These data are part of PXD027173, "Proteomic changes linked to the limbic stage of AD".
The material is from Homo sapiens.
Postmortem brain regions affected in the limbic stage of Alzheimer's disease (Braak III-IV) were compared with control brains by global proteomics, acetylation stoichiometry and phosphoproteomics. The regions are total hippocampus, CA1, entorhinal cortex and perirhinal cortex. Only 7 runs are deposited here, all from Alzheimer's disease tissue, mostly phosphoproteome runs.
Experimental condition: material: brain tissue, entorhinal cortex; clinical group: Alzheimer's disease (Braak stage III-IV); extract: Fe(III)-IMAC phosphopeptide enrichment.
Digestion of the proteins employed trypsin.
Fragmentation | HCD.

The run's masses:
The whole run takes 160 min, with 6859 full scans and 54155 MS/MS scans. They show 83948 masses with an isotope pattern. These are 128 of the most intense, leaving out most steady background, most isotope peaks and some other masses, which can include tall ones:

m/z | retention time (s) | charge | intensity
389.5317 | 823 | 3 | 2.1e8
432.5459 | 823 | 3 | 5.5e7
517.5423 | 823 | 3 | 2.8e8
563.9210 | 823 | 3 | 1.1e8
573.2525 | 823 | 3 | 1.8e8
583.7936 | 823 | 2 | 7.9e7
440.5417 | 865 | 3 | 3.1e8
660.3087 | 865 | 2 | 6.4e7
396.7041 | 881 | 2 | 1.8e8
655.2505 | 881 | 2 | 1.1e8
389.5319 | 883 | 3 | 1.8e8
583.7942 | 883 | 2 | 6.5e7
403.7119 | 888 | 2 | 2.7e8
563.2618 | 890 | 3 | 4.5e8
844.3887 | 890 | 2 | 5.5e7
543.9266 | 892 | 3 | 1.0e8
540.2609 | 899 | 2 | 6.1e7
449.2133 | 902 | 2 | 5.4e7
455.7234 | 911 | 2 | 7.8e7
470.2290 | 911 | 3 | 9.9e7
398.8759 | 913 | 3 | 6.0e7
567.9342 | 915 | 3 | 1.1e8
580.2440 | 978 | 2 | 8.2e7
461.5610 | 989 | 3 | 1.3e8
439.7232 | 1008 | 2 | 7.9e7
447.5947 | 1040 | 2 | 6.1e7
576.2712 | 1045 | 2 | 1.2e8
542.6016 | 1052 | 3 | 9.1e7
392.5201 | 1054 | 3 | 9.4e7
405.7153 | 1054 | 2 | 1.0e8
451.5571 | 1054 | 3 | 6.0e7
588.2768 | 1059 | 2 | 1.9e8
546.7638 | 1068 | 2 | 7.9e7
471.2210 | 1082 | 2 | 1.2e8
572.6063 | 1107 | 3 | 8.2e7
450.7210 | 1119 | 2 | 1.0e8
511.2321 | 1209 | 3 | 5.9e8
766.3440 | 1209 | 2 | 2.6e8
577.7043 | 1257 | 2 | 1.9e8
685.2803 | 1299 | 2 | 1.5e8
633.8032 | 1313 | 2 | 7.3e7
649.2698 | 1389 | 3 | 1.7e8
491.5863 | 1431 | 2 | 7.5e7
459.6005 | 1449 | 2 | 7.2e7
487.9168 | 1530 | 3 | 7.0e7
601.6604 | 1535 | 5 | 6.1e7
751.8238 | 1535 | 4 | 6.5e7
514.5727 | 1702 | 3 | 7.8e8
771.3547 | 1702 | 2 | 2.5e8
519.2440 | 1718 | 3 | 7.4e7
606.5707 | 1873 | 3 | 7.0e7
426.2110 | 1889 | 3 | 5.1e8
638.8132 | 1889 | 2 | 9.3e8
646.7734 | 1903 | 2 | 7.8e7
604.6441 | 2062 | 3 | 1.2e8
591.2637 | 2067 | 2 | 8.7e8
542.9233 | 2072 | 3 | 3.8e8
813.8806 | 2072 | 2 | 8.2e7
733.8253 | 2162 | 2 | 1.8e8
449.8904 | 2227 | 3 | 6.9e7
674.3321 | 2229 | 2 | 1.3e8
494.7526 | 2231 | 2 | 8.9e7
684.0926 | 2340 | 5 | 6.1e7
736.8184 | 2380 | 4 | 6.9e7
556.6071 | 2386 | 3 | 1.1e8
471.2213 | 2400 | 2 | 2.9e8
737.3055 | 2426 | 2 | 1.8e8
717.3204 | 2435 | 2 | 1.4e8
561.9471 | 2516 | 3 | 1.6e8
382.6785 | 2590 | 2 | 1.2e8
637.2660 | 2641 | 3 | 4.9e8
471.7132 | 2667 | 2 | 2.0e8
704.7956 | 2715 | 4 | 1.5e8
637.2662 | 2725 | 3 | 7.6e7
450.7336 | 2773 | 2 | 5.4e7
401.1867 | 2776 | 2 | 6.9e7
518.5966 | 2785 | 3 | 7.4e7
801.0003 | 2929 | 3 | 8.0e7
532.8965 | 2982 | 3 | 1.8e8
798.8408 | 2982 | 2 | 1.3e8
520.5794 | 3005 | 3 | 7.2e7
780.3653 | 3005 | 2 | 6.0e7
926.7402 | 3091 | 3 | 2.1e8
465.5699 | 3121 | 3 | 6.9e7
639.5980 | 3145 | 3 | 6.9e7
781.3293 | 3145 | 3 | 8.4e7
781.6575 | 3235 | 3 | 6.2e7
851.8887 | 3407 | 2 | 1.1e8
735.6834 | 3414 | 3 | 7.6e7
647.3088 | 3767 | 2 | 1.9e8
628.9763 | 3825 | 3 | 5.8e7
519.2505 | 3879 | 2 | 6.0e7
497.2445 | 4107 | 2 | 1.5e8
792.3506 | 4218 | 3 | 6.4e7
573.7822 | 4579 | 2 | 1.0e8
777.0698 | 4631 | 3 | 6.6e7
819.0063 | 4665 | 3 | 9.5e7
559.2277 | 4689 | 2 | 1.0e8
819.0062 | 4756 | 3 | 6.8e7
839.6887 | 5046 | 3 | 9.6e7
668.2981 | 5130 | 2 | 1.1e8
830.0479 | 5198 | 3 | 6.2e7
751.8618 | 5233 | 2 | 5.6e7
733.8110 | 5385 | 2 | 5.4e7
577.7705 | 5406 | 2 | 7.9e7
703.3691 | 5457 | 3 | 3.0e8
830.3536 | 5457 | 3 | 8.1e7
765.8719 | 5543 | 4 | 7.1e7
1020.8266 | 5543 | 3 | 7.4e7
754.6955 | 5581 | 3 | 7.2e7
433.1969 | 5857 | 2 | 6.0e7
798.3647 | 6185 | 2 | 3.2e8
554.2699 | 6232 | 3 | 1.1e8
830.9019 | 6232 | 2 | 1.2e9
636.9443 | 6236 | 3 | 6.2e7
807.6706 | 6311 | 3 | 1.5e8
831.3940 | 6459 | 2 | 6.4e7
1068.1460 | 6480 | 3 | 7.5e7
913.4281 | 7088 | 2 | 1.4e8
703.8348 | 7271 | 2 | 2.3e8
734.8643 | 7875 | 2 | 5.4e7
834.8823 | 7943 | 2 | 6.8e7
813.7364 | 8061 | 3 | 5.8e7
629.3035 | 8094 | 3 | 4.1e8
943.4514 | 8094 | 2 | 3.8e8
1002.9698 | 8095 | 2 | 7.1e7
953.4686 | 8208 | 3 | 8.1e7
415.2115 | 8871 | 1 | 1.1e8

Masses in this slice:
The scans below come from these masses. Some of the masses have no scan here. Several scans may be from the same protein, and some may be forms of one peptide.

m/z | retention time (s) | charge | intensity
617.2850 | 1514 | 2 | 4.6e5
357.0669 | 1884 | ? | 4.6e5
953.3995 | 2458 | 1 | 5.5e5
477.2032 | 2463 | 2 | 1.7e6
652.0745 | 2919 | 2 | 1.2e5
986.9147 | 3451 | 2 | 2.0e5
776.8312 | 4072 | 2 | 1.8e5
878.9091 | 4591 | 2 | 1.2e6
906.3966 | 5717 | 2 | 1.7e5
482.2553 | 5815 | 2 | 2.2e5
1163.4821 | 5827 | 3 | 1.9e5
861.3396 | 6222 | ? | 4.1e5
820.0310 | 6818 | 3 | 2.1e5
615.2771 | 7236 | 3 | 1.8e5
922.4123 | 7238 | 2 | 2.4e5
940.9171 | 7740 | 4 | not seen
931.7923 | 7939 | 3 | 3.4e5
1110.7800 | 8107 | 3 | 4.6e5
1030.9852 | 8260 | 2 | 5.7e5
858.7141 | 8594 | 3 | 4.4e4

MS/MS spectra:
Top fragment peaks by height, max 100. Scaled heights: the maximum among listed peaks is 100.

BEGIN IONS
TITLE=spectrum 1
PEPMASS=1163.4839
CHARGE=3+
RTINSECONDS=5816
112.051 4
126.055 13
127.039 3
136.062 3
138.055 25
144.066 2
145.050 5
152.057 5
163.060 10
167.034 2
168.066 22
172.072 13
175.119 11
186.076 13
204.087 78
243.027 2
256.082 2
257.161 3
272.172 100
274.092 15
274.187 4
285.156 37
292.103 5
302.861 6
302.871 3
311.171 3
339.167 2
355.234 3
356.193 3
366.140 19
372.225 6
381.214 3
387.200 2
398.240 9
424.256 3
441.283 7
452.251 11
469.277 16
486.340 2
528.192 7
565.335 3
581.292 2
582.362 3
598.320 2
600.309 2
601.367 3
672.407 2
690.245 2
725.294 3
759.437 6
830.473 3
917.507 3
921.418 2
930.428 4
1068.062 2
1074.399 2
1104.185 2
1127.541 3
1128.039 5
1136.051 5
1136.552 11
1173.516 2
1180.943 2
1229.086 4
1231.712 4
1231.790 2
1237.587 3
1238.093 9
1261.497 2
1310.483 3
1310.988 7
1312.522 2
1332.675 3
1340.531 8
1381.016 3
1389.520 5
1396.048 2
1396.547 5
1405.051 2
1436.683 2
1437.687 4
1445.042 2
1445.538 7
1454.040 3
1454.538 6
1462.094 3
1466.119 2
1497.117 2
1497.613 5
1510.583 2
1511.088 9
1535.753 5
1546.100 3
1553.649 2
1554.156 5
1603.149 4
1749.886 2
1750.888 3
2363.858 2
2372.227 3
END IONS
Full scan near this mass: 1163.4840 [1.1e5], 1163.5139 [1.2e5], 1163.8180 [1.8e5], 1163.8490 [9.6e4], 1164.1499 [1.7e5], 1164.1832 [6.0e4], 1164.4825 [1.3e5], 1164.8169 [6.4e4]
Possible peptides: {"NGILAIEGTGSDVDDDM[Oxidation]S[Phospho]GDEKQDNESNVDPR": "favoured", "NGILAIEGTGS[Phospho]DVDDDM[Oxidation]SGDEKQDNESNVDPR": "outside chance"}
Source protein: Ubiquitin carboxyl-terminal hydrolase 9X (USP9X, Q93008)
Peaks accounted for, taking the likeliest candidate:
172.072,b(2)
175.119,y(1)
257.161,a(3)
272.172,y(2)
285.156,b(3)
355.234,internal-GILA
381.214,b(4)-NH3
387.200,y(3)
398.240,b(4)
441.283,a(5)
452.251,b(5)-NH3
469.277,b(5)
565.335,b(6)-NH3
582.362,b(6)
600.309,y(5)
930.428,y(8)
1173.516,y(10)
1180.943,y(20)++
1261.497,y(23)-H3PO4++
1310.483,y(23)++
1310.988,y(23)++ isotope
1340.531,y(25)-H3PO4++
1381.016,y(25)-NH3++
1389.520,y(25)++
1405.051,y(26)-H3PO4++
1445.538,y(26)-NH3++
1454.040,y(26)++
1454.538,y(26)++ isotope
1497.117,y(28)-H3PO4++
1497.613,y(28)-H3PO4++ isotope
1510.583,y(27)++
1546.100,y(28)++
1553.649,y(29)-H3PO4++
1554.156,y(29)-H3PO4++ isotope

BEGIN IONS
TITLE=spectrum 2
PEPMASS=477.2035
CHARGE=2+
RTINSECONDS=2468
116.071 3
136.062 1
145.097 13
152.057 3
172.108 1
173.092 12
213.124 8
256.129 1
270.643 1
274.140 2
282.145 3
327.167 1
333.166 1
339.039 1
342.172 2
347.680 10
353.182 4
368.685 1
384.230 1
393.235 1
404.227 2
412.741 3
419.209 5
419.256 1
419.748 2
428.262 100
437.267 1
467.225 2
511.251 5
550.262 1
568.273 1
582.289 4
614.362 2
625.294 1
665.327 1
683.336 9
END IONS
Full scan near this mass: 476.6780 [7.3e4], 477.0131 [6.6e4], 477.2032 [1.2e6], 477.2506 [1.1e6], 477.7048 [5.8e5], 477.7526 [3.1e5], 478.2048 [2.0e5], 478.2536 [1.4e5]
Possible peptides: {"TATAGTAS[Phospho]PP": "secure"}
Source protein: Monoglyceride lipase (MGLL, Q99685)
Peaks accounted for:
116.071,y(1)
145.097,a(2)
173.092,b(2)
213.124,y(2)
256.129,b(3)-H2O
274.140,b(3)
282.145,y(3)-H3PO4
327.167,b(4)-H2O
353.182,y(4)-H3PO4
511.251,y(6)-H3PO4
582.289,y(7)-H3PO4
683.336,y(8)-H3PO4

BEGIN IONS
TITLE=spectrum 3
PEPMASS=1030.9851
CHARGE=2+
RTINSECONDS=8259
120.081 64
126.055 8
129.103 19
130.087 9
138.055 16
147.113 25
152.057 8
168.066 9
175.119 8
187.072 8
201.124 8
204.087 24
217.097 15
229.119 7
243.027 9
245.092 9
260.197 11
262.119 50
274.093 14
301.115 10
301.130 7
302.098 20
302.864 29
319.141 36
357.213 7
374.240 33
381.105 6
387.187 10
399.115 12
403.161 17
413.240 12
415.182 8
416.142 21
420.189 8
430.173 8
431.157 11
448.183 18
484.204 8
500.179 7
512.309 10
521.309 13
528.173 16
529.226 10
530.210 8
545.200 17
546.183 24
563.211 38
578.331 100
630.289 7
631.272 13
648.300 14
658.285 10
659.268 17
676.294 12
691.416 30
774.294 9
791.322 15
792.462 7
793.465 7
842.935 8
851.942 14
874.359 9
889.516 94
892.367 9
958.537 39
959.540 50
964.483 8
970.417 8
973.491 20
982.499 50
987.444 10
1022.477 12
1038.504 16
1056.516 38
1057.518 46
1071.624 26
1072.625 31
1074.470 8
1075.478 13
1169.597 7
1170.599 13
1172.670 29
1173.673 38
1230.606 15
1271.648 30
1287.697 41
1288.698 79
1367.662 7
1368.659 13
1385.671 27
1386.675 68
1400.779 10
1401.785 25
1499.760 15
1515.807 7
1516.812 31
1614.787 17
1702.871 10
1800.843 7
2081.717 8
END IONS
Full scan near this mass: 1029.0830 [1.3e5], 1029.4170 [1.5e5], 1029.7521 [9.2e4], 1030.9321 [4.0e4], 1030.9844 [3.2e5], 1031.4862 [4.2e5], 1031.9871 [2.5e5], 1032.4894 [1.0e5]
Possible peptides: {"FNGEDIDTIS[Phospho]PTLGFNIK": "secure"}
Source protein: ADP-ribosylation factor-like protein 2 (ARL2, P36404)
Peaks accounted for:
120.081,imm F
129.103,y(1)-H2O
130.087,y(1)-NH3
147.113,y(1)
187.072,internal-GE
201.124,internal-DI-CO
229.119,internal-DI
245.092,b(2)-NH3
260.197,y(2)
262.119,b(2)
301.115,internal-NGE
301.130,b(3)-H2O
302.098,internal-GED
319.141,b(3)
357.213,y(3)-NH3
374.240,y(3)
415.182,internal-GEDI
416.142,internal-NGED
420.189,a(4)
430.173,b(4)-H2O
431.157,b(4)-NH3
448.183,b(4)
521.309,y(4)
545.200,b(5)-H2O
546.183,b(5)-NH3
563.211,b(5)
578.331,y(5)
648.300,a(6)
658.285,b(6)-H2O
659.268,b(6)-NH3
676.294,b(6)
691.416,y(6)
774.294,b(7)-NH3
791.322,b(7)
792.462,y(7)
874.359,b(8)-H2O
889.516,y(8)
892.367,b(8)
958.537,y(9)-H3PO4
987.444,b(9)-H2O
1022.477,p-NH3++
1038.504,y(9)-H2O
1056.516,y(9)
1057.518,y(9) isotope
1071.624,y(10)-H3PO4
1072.625,y(10)-H3PO4 isotope
1074.470,b(10)-H3PO4
1169.597,y(10)
1172.670,y(11)-H3PO4
1173.673,y(11)-H3PO4 isotope
1287.697,y(12)-H3PO4
1367.662,y(12)-H2O
1368.659,y(12)-NH3
1385.671,y(12)
1400.779,y(13)-H3PO4
1515.807,y(14)-H3PO4

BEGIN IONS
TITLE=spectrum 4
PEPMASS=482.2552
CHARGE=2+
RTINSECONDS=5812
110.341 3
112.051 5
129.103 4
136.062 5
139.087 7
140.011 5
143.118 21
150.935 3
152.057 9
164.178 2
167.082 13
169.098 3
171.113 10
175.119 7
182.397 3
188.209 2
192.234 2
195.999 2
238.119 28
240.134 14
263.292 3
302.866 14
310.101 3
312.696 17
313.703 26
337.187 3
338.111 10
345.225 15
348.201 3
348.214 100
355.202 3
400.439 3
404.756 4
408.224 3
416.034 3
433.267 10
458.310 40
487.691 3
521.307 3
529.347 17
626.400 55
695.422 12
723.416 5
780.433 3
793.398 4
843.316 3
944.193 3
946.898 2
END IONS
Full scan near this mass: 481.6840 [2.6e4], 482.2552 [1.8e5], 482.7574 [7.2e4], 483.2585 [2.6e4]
Possible peptides: {"GLS[Phospho]PALGLR": "secure"}
Source protein: Calcium-binding protein 1 (CABP1, Q9NZU7)
Peaks accounted for:
143.118,a(2)
169.098,internal-PA
171.113,b(2)
175.119,y(1)
240.134,b(3)-H3PO4
313.703,y(6)++
337.187,b(4)-H3PO4
338.111,b(3)
345.225,y(3)
348.214,y(7)-H3PO4++
404.756,y(8)-H3PO4++
408.224,b(5)-H3PO4
433.267,p-H3PO4++
458.310,y(4)
521.307,b(6)-H3PO4
529.347,y(5)
626.400,y(6)
695.422,y(7)-H3PO4
793.398,y(7)

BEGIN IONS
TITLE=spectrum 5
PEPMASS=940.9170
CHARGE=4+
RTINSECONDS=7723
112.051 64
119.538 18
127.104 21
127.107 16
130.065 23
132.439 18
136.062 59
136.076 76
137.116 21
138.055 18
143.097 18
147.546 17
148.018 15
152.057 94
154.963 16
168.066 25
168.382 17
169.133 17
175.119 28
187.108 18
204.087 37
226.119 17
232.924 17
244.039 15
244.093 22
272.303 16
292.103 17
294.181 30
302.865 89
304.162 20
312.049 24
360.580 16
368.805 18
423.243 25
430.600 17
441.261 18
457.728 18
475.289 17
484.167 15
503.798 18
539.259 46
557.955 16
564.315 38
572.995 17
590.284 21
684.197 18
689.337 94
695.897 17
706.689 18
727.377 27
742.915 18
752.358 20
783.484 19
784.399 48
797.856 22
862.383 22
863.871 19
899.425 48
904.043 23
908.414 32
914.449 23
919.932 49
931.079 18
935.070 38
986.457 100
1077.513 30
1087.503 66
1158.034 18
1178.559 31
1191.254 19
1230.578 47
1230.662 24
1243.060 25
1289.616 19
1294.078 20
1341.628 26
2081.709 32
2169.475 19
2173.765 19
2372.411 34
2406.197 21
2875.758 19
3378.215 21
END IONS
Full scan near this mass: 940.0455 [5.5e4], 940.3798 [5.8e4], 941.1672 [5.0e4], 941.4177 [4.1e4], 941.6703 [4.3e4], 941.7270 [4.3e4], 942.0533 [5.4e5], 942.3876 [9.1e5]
Possible peptides: {"RPYTGNPQYTYNNWSPPVQS[Phospho]NETSN[Deamidated]GYFLER": "probable"}
Source protein: Ubiquitin carboxyl-terminal hydrolase 9X (USP9X, Q93008)
Peaks accounted for:
136.076,imm Y
175.119,y(1)
294.181,internal-PPV
304.162,y(2)
457.728,b(8)++
539.259,b(9)++
564.315,y(4)
689.337,b(6)
727.377,y(5)
784.399,y(6)
899.425,y(7)
914.449,b(8)
986.457,y(8)
1077.513,b(9)
1087.503,y(9)
1178.559,b(10)
1243.060,y(21)-H3PO4++
1341.628,b(11)

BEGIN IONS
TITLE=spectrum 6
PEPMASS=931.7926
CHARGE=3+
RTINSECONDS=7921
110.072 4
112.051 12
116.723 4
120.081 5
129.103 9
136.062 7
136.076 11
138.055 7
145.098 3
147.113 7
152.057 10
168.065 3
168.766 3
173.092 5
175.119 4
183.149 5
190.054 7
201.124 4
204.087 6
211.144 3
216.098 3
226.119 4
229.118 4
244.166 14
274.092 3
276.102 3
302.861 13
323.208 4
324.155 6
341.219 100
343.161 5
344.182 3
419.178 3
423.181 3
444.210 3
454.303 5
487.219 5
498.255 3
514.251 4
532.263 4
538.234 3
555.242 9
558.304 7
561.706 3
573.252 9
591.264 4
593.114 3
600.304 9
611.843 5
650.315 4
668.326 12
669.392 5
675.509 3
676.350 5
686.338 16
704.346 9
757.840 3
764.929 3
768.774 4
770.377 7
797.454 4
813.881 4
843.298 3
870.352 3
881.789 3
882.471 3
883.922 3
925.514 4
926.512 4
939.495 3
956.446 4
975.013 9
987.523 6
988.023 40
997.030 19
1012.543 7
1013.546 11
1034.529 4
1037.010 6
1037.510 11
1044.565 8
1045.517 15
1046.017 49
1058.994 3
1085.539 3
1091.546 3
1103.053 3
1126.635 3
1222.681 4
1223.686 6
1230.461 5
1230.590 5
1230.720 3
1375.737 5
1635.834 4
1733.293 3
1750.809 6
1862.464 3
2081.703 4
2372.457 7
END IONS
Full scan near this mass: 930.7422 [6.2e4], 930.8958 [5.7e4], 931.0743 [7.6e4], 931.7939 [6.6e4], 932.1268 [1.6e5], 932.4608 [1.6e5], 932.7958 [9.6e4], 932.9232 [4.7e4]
Possible peptides: {"ATSTTELPPEYLTS[Phospho]PLSQQSQLPPK": "uncertain", "ATSTTELPPEY[Phospho]LTSPLSQQSQLPPK": "outside chance", "ATSTTELPPEYLT[Phospho]SPLSQQSQLPPK": "outside chance"}
Source protein: Hepatocyte growth factor-regulated tyrosine kinase substrate (HGS, O14964)
Peaks accounted for, taking the likeliest candidate:
129.103,y(1)-H2O
136.076,imm Y
145.098,a(2)
147.113,y(1)
173.092,b(2)
244.166,y(2)
323.208,y(3)-H2O
324.155,internal-PPE
341.219,y(3)
343.161,b(4)-H2O
344.182,internal-TEL
419.178,internal-STTE
444.210,b(5)-H2O
454.303,y(4)
487.219,internal-PPEY
573.252,b(6)-H2O
591.264,b(6)
600.304,internal-PPEYL
611.843,y(11)++
669.392,y(6)
676.350,a(7)
686.338,b(7)-H2O
704.346,b(7)
797.454,y(7)
925.514,y(8)
1012.543,y(9)
1037.010,y(18)-NH3++
1037.510,y(18)-NH3++ isotope
1045.517,y(18)++
1222.681,y(11)
1223.686,y(11) isotope

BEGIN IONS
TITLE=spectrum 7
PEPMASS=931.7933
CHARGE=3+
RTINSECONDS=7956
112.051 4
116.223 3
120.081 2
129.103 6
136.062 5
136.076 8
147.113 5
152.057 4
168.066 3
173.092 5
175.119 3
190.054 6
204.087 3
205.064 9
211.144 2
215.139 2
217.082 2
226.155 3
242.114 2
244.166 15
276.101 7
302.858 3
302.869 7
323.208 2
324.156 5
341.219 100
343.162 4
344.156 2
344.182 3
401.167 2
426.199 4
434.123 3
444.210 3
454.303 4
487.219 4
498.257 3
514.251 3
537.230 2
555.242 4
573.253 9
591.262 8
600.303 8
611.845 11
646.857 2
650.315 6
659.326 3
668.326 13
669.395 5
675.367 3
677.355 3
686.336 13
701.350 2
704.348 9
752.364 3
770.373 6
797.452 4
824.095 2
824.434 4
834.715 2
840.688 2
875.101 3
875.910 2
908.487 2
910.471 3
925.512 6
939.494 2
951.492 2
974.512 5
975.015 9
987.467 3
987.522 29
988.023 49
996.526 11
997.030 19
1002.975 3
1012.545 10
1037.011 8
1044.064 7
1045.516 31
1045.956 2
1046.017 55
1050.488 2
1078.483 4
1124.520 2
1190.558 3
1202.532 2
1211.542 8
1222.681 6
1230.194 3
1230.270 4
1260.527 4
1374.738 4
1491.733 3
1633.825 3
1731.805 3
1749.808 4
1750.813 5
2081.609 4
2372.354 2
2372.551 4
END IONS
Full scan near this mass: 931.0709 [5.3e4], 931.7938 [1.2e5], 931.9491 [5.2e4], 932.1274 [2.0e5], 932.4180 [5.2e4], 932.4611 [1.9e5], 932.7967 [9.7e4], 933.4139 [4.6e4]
Possible peptides: {"ATSTTELPPEYLTS[Phospho]PLSQQSQLPPK": "favoured", "ATSTTELPPEYLT[Phospho]SPLSQQSQLPPK": "outside chance"}
Source protein: Hepatocyte growth factor-regulated tyrosine kinase substrate (HGS, O14964)
Peaks accounted for, taking the likeliest candidate:
129.103,y(1)-H2O
136.076,imm Y
147.113,y(1)
173.092,b(2)
211.144,internal-LP
215.139,internal-LT
226.155,y(2)-H2O
242.114,b(3)-H2O
244.166,y(2)
323.208,y(3)-H2O
324.156,internal-PPE
341.219,y(3)
343.162,b(4)-H2O
344.156,internal-SQQ
344.182,internal-TEL
444.210,b(5)-H2O
454.303,y(4)
487.219,internal-PPEY
573.253,b(6)-H2O
591.262,b(6)
600.303,internal-PPEYL
611.845,y(11)++
669.395,y(6)
686.336,b(7)-H2O
701.350,internal-PPEYLT
704.348,b(7)
797.452,y(7)
908.487,y(8)-NH3
925.512,y(8)
996.526,y(18)-H3PO4++
997.030,y(18)-H3PO4++ isotope
1012.545,y(9)
1037.011,y(18)-NH3++
1045.516,y(18)++
1046.017,y(18)++ isotope
1190.558,b(11)
1222.681,y(11)

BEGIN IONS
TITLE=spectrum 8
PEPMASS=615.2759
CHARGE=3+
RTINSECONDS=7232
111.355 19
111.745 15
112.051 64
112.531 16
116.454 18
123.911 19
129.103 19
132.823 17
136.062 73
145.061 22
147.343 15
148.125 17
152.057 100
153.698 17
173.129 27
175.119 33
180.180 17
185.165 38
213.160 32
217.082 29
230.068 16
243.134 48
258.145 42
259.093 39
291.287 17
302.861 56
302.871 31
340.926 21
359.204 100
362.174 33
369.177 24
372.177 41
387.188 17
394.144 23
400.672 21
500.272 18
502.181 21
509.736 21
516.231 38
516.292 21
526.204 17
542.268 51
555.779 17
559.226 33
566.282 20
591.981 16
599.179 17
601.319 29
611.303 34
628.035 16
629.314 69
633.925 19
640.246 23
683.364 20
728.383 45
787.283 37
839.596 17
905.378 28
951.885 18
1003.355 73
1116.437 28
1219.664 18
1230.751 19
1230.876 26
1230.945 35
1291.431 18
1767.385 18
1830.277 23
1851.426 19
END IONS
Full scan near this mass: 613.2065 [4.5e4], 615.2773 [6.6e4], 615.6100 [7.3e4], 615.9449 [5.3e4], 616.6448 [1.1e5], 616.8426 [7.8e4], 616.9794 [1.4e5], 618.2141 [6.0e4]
Possible peptides: {"SGLEELVLSEM[Oxidation]NS[Phospho]PSR": "secure"}
Source protein: GRIP1-associated protein 1 (GRIPAP1, Q4V328)
Peaks accounted for:
145.061,b(2)
175.119,y(1)
258.145,b(3)
359.204,y(3)
369.177,b(4)-H2O
372.177,internal-LEE
387.188,b(4)
394.144,y(6)++
502.181,y(8)++
509.736,y(9)-H3PO4++
516.231,b(5)
526.204,y(4)
542.268,y(5)-H3PO4
601.319,a(6)
611.303,b(6)-H2O
629.314,b(6)
640.246,y(5)
728.383,b(7)
787.283,y(6)
905.378,y(8)-H3PO4
1003.355,y(8)
1116.437,y(9)

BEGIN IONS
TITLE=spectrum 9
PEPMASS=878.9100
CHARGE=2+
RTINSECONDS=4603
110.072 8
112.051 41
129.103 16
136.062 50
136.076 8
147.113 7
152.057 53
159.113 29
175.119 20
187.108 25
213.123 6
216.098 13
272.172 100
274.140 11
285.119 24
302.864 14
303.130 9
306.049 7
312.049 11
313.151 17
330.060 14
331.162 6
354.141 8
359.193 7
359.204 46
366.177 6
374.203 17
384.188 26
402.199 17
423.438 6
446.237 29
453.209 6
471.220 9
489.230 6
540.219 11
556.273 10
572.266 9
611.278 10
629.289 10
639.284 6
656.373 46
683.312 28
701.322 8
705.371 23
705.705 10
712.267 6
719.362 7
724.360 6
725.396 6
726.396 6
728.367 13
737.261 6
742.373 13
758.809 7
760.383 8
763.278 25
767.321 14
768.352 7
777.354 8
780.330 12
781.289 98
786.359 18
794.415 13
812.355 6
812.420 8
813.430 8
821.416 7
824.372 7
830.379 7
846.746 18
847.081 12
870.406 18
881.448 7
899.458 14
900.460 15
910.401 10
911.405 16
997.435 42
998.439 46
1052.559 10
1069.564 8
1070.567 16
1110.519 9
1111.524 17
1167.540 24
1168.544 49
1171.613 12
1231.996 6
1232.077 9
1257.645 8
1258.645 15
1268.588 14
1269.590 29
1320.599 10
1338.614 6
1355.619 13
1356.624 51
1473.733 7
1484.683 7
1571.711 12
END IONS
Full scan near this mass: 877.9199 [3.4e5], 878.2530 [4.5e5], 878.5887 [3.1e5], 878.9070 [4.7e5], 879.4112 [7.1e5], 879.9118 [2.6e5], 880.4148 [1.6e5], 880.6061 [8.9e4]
Possible peptides: {"SVSGASTGLSSS[Phospho]PLSSPR": "probable", "SVSGASTGLSS[Phospho]SPLSSPR": "outside chance"}
Source protein: Serine/threonine-protein kinase BRSK1 (BRSK1, Q8TDC3)
Peaks accounted for, taking the likeliest candidate:
159.113,a(2)
175.119,y(1)
187.108,b(2)
216.098,internal-SGA
272.172,y(2)
274.140,b(3)
303.130,internal-SGAS
313.151,b(4)-H2O
331.162,b(4)
359.193,internal-STGL
359.204,y(3)
374.203,a(5)
384.188,b(5)-H2O
402.199,b(5)
446.237,y(4)
471.220,b(6)-H2O
489.230,b(6)
572.266,b(7)-H2O
629.289,b(8)-H2O
656.373,y(6)
725.396,y(7)-H3PO4
742.373,b(9)-H2O
760.383,b(9)
777.354,y(16)-NH3++
812.420,y(8)-H3PO4
813.430,y(8)-H3PO4 isotope
899.458,y(9)-H3PO4
900.460,y(9)-H3PO4 isotope
910.401,y(8)
997.435,y(9)
998.439,y(9) isotope
1069.564,y(11)-H3PO4
1110.519,y(10)
1167.540,y(11)
1257.645,y(13)-H3PO4
1268.588,y(12)
1355.619,y(13)

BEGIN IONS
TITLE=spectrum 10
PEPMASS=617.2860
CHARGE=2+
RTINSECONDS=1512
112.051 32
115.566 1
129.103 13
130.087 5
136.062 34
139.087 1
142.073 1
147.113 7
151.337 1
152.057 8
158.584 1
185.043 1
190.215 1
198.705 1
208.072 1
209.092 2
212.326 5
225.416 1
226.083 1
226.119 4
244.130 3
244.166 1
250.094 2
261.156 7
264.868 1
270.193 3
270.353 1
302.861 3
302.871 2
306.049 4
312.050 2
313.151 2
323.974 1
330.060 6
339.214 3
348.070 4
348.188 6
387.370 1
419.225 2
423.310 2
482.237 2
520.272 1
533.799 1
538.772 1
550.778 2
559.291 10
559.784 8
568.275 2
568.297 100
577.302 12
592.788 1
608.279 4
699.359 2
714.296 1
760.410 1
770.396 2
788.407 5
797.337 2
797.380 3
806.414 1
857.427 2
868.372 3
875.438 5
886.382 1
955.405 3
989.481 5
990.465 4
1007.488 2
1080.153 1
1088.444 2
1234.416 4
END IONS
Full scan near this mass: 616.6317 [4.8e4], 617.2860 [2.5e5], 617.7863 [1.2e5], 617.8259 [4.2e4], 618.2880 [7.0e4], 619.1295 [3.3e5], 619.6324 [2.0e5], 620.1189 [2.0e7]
Possible peptides: {"RLS[Phospho]YNTASNK": "secure"}
Source protein: Large ribosomal subunit protein eL34 (RPL34, P49207)
Peaks accounted for:
129.103,y(1)-H2O
130.087,y(1)-NH3
147.113,y(1)
244.130,y(2)-NH3
261.156,y(2)
270.193,b(2)
339.214,b(3)-H3PO4
348.188,y(3)
419.225,y(4)
520.272,y(5)
568.297,p-H3PO4++
608.279,p-H2O++
714.296,b(5)
788.407,b(7)-H3PO4
797.337,b(6)-H2O
797.380,y(7)
868.372,b(7)-H2O
875.438,b(8)-H3PO4
886.382,b(7)
955.405,b(8)-H2O
989.481,b(9)-H3PO4

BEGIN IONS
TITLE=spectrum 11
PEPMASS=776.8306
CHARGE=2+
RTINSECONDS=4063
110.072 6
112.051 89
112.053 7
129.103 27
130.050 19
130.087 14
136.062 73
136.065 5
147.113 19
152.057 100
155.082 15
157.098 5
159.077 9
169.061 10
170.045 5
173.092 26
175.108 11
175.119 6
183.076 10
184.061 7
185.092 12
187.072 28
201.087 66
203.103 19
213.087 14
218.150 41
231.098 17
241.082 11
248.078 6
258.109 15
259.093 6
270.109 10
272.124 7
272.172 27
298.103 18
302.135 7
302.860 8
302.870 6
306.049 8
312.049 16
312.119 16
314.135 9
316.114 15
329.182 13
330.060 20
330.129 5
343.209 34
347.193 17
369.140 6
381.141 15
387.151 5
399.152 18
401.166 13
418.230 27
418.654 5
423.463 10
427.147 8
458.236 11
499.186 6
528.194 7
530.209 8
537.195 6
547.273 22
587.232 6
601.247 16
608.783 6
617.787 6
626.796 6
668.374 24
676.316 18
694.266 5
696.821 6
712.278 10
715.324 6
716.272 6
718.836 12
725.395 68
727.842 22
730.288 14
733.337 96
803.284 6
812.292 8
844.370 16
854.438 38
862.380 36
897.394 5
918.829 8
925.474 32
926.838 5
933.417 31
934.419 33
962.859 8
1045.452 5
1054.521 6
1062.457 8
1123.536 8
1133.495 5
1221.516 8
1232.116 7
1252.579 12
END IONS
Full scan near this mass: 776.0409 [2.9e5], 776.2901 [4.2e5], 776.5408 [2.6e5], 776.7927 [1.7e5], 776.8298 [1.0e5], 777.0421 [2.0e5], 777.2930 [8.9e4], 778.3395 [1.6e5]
Possible peptides: {"TTES[Phospho]EAEGPLDAPR": "secure"}
Source protein: F-box only protein 41 (FBXO41, Q8TF61)
Peaks accounted for:
175.108,a(2)
175.119,y(1)
185.092,b(2)-H2O
203.103,b(2)
258.109,internal-AEG
272.172,y(2)
312.119,internal-EAE-H2O
314.135,b(3)-H2O
330.129,internal-EAE
343.209,y(3)
387.151,internal-EAEG
401.166,b(4)-H3PO4
458.236,y(4)
530.209,b(5)-H3PO4
601.247,b(6)-H3PO4
626.796,y(12)-H3PO4++
668.374,y(6)
725.395,y(7)
727.842,p-H3PO4++
730.288,b(7)-H3PO4
854.438,y(8)
925.474,y(9)
1054.521,y(10)
1123.536,y(11)-H3PO4
1221.516,y(11)
1252.579,y(12)-H3PO4

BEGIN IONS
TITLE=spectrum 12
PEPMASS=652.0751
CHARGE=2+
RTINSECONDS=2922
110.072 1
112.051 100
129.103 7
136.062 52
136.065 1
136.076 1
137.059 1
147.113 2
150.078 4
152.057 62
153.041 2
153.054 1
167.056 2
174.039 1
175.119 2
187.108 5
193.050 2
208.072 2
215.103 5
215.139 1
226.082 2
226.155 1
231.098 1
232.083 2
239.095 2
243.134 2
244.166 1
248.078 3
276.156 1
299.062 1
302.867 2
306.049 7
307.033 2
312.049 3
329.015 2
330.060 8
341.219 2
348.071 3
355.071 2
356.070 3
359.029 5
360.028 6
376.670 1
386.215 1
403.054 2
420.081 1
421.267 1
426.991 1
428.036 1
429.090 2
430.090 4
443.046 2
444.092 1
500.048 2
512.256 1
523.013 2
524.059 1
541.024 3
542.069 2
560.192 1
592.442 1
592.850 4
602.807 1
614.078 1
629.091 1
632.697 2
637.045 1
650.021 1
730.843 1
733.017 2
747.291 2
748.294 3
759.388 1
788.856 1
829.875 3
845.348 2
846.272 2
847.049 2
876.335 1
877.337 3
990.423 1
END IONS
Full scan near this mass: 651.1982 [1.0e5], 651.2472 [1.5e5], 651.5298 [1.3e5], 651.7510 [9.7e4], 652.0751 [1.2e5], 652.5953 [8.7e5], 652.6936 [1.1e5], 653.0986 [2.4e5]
Possible peptides: none found

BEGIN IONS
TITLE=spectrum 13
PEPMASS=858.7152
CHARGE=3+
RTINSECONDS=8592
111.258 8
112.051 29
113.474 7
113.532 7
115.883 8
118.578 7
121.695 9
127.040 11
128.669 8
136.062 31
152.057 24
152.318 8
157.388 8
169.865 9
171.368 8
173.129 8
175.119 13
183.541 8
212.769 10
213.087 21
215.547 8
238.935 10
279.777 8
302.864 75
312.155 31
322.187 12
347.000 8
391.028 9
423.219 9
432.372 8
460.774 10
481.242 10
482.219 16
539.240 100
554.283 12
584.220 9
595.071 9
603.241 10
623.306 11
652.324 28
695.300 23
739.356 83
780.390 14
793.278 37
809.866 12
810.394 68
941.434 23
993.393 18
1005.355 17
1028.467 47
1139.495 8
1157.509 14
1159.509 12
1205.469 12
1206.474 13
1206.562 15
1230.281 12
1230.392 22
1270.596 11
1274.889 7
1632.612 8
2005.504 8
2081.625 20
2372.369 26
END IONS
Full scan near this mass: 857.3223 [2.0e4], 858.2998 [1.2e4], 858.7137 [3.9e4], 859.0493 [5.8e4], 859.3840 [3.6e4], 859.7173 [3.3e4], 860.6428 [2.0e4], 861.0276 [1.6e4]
Possible peptides: {"S[Phospho]LPSNGELDPDVLESMASLGC[Carbamidomethyl]FR": "favoured", "SLPS[Phospho]NGELDPDVLESMASLGC[Carbamidomethyl]FR": "outside chance"}
Source protein: Serine/threonine-protein kinase BRSK1 (BRSK1, Q8TDC3)
Peaks accounted for, taking the likeliest candidate:
175.119,y(1)
213.087,internal-DP
312.155,internal-PDV
322.187,y(2)
481.242,b(5)-H3PO4
482.219,y(3)
539.240,y(4)
554.283,internal-PDVLE
652.324,y(5)
739.356,y(6)
780.390,b(8)-H3PO4
810.394,y(7)
941.434,y(8)
993.393,b(9)
1028.467,y(9)
1139.495,y(10)-H2O
1157.509,y(10)
1205.469,b(11)
1206.474,b(11) isotope
1206.562,b(12)-H3PO4
1270.596,y(11)

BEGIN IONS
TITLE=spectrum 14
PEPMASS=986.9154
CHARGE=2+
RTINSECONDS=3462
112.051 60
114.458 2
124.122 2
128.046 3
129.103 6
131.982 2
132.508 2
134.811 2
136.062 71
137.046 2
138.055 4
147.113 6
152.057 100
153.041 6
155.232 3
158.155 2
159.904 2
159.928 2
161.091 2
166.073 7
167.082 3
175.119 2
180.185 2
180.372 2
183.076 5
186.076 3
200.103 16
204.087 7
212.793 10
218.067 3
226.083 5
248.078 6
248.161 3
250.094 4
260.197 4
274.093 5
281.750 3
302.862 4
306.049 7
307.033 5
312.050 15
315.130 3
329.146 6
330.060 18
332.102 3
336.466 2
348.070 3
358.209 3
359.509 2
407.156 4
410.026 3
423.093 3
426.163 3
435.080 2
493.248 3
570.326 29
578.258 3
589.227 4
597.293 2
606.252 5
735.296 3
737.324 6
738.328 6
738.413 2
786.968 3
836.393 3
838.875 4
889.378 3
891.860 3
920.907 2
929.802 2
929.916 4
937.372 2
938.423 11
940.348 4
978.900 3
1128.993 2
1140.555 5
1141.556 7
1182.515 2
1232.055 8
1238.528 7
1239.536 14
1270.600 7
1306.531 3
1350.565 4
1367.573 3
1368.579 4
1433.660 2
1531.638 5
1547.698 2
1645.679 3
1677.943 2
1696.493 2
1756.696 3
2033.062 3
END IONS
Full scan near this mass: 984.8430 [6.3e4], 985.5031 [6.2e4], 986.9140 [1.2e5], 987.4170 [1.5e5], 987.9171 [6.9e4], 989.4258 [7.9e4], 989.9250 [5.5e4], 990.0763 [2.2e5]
Possible peptides: {"AQENYEGSEEVS[Phospho]PPQTK": "secure"}
Source protein: Ubiquitin carboxyl-terminal hydrolase 9X (USP9X, Q93008)
Peaks accounted for:
129.103,y(1)-H2O
147.113,y(1)
183.076,b(2)-NH3
200.103,b(2)
248.161,y(2)
329.146,b(3)
358.209,y(3)-H2O
426.163,b(4)-NH3
570.326,y(5)
578.258,a(5)
589.227,b(5)-NH3
606.252,b(5)
735.296,b(6)
737.324,y(6)
738.413,y(7)-H3PO4
836.393,y(7)
1140.555,y(11)-H3PO4
1141.556,y(11)-H3PO4 isotope
1238.528,y(11)
1367.573,y(12)
1368.579,y(12) isotope
1756.696,y(15)-NH3

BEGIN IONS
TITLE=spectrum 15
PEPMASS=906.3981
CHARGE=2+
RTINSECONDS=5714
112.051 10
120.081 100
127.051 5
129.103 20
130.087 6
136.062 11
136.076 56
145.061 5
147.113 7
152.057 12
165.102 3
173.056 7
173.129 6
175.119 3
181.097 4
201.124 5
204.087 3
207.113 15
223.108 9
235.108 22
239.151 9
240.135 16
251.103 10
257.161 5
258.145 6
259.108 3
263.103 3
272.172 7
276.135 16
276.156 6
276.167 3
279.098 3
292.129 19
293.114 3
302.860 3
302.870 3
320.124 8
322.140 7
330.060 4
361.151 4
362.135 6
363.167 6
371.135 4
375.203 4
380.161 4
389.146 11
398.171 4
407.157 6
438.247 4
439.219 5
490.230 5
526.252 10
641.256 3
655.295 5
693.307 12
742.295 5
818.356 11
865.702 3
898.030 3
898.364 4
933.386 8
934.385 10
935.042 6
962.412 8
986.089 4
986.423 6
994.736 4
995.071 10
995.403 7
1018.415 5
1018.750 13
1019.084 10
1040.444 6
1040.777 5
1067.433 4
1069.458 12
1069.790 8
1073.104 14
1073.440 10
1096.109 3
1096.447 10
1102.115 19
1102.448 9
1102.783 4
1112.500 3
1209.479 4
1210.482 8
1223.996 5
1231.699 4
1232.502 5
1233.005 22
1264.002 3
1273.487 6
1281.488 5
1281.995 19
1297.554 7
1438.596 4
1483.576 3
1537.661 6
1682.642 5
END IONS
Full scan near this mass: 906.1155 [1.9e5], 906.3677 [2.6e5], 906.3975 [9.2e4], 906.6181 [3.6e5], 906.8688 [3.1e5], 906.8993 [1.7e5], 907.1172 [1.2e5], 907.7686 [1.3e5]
Possible peptides: {"FQVDISSSEGPEPS[Phospho]PR": "uncertain", "FQVDIS[Phospho]SSEGPEPSPR": "outside chance", "FQVDISS[Phospho]SEGPEPSPR": "outside chance", "FQVDISSS[Phospho]EGPEPSPR": "outside chance"}
Source protein: Serine/threonine-protein kinase BRSK1 (BRSK1, Q8TDC3)
Peaks accounted for, taking the likeliest candidate:
120.081,imm F
175.119,y(1)
259.108,b(2)-NH3
272.172,y(2)
276.135,b(2)
375.203,b(3)
438.247,y(4)-H3PO4
490.230,b(4)
1209.479,y(11)

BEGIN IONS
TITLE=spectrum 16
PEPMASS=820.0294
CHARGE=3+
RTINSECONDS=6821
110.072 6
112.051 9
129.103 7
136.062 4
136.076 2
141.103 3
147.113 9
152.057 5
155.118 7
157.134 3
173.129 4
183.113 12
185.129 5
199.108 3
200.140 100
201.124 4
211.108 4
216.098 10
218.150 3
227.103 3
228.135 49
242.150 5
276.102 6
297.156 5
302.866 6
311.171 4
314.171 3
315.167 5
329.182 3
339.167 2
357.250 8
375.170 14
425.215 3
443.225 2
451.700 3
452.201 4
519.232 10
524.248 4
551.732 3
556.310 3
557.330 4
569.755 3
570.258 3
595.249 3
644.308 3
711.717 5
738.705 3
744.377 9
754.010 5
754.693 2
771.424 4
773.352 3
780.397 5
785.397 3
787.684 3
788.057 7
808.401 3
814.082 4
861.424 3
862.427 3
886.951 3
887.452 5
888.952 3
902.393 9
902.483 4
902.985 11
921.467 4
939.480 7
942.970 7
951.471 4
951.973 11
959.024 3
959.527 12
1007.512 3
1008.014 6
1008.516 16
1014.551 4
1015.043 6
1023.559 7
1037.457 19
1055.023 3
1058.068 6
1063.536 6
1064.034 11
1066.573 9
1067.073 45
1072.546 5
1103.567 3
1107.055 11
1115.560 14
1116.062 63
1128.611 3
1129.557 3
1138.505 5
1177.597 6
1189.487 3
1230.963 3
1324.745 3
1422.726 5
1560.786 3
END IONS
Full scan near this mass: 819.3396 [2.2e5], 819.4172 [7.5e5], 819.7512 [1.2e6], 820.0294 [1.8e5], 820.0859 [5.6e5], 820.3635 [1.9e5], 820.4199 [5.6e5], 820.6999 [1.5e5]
Possible peptides: {"M[Oxidation]QVPTAEEMSSLTPESS[Phospho]PELAK": "uncertain", "M[Oxidation]QVPTAEEMSSLTPES[Phospho]SPELAK": "outside chance"}
Source protein: Serine/threonine-protein kinase BRSK1 (BRSK1, Q8TDC3)
Peaks accounted for, taking the likeliest candidate:
129.103,y(1)-H2O
147.113,y(1)
200.140,y(2)-H2O
201.124,y(2)-NH3
218.150,y(2)
276.102,b(2)
311.171,b(3)-CH4SO
375.170,b(3)
519.232,y(9)++
557.330,y(5)
569.755,y(10)++
570.258,y(10)++ isotope
644.308,b(6)
773.352,b(7)
902.393,b(8)
939.480,y(9)-H3PO4
1037.457,y(9)
1138.505,y(10)
1189.487,b(11)-H2O

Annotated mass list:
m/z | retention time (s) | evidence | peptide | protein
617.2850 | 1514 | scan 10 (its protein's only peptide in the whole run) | RLS[Phospho]YNTASNK | RPL34 (rests on one peptide)
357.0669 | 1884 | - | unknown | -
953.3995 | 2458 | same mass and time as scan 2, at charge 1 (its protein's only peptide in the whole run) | TATAGTAS[Phospho]PP | MGLL (rests on one peptide)
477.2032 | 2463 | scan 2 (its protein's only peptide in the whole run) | TATAGTAS[Phospho]PP | MGLL (rests on one peptide)
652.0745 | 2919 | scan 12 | unknown | -
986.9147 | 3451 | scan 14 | AQENYEGSEEVS[Phospho]PPQTK | USP9X
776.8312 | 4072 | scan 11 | TTES[Phospho]EAEGPLDAPR | FBXO41
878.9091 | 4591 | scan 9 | SVSGASTGLSSS[Phospho]PLSSPR (site uncertain) | BRSK1
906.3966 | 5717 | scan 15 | FQVDISSSEGPEPS[Phospho]PR (site uncertain) | BRSK1
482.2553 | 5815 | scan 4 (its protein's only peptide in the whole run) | GLS[Phospho]PALGLR | CABP1 (rests on one peptide)
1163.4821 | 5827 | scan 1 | NGILAIEGTGSDVDDDM[Oxidation]S[Phospho]GDEKQDNESNVDPR (site uncertain) | USP9X
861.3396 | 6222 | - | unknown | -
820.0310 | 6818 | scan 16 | M[Oxidation]QVPTAEEMSSLTPESS[Phospho]PELAK (site uncertain) | BRSK1
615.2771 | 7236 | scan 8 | SGLEELVLSEM[Oxidation]NS[Phospho]PSR | GRIPAP1
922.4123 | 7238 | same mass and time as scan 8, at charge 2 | SGLEELVLSEM[Oxidation]NS[Phospho]PSR | GRIPAP1
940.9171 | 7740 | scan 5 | RPYTGNPQYTYNNWSPPVQS[Phospho]NETSN[Deamidated]GYFLER | USP9X
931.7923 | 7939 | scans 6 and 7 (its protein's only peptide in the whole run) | ATSTTELPPEYLTS[Phospho]PLSQQSQLPPK (site uncertain) | HGS (rests on one peptide)
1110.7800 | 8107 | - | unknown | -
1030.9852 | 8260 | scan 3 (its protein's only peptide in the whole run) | FNGEDIDTIS[Phospho]PTLGFNIK | ARL2 (rests on one peptide)
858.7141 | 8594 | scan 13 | S[Phospho]LPSNGELDPDVLESMASLGC[Carbamidomethyl]FR (site uncertain) | BRSK1

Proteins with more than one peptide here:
- Scans 1, 5 and 14: 3 peptides of Ubiquitin carboxyl-terminal hydrolase 9X (USP9X, Q93008). These scans cover residues 1583-1614, 2429-2459 and 2536-2552 of its 2554 residues.
- Scans 9, 13, 15 and 16: 4 peptides of Serine/threonine-protein kinase BRSK1 (BRSK1, Q8TDC3). These scans cover residues 308-330, 432-449, 571-592 and 663-678 of its 778 residues.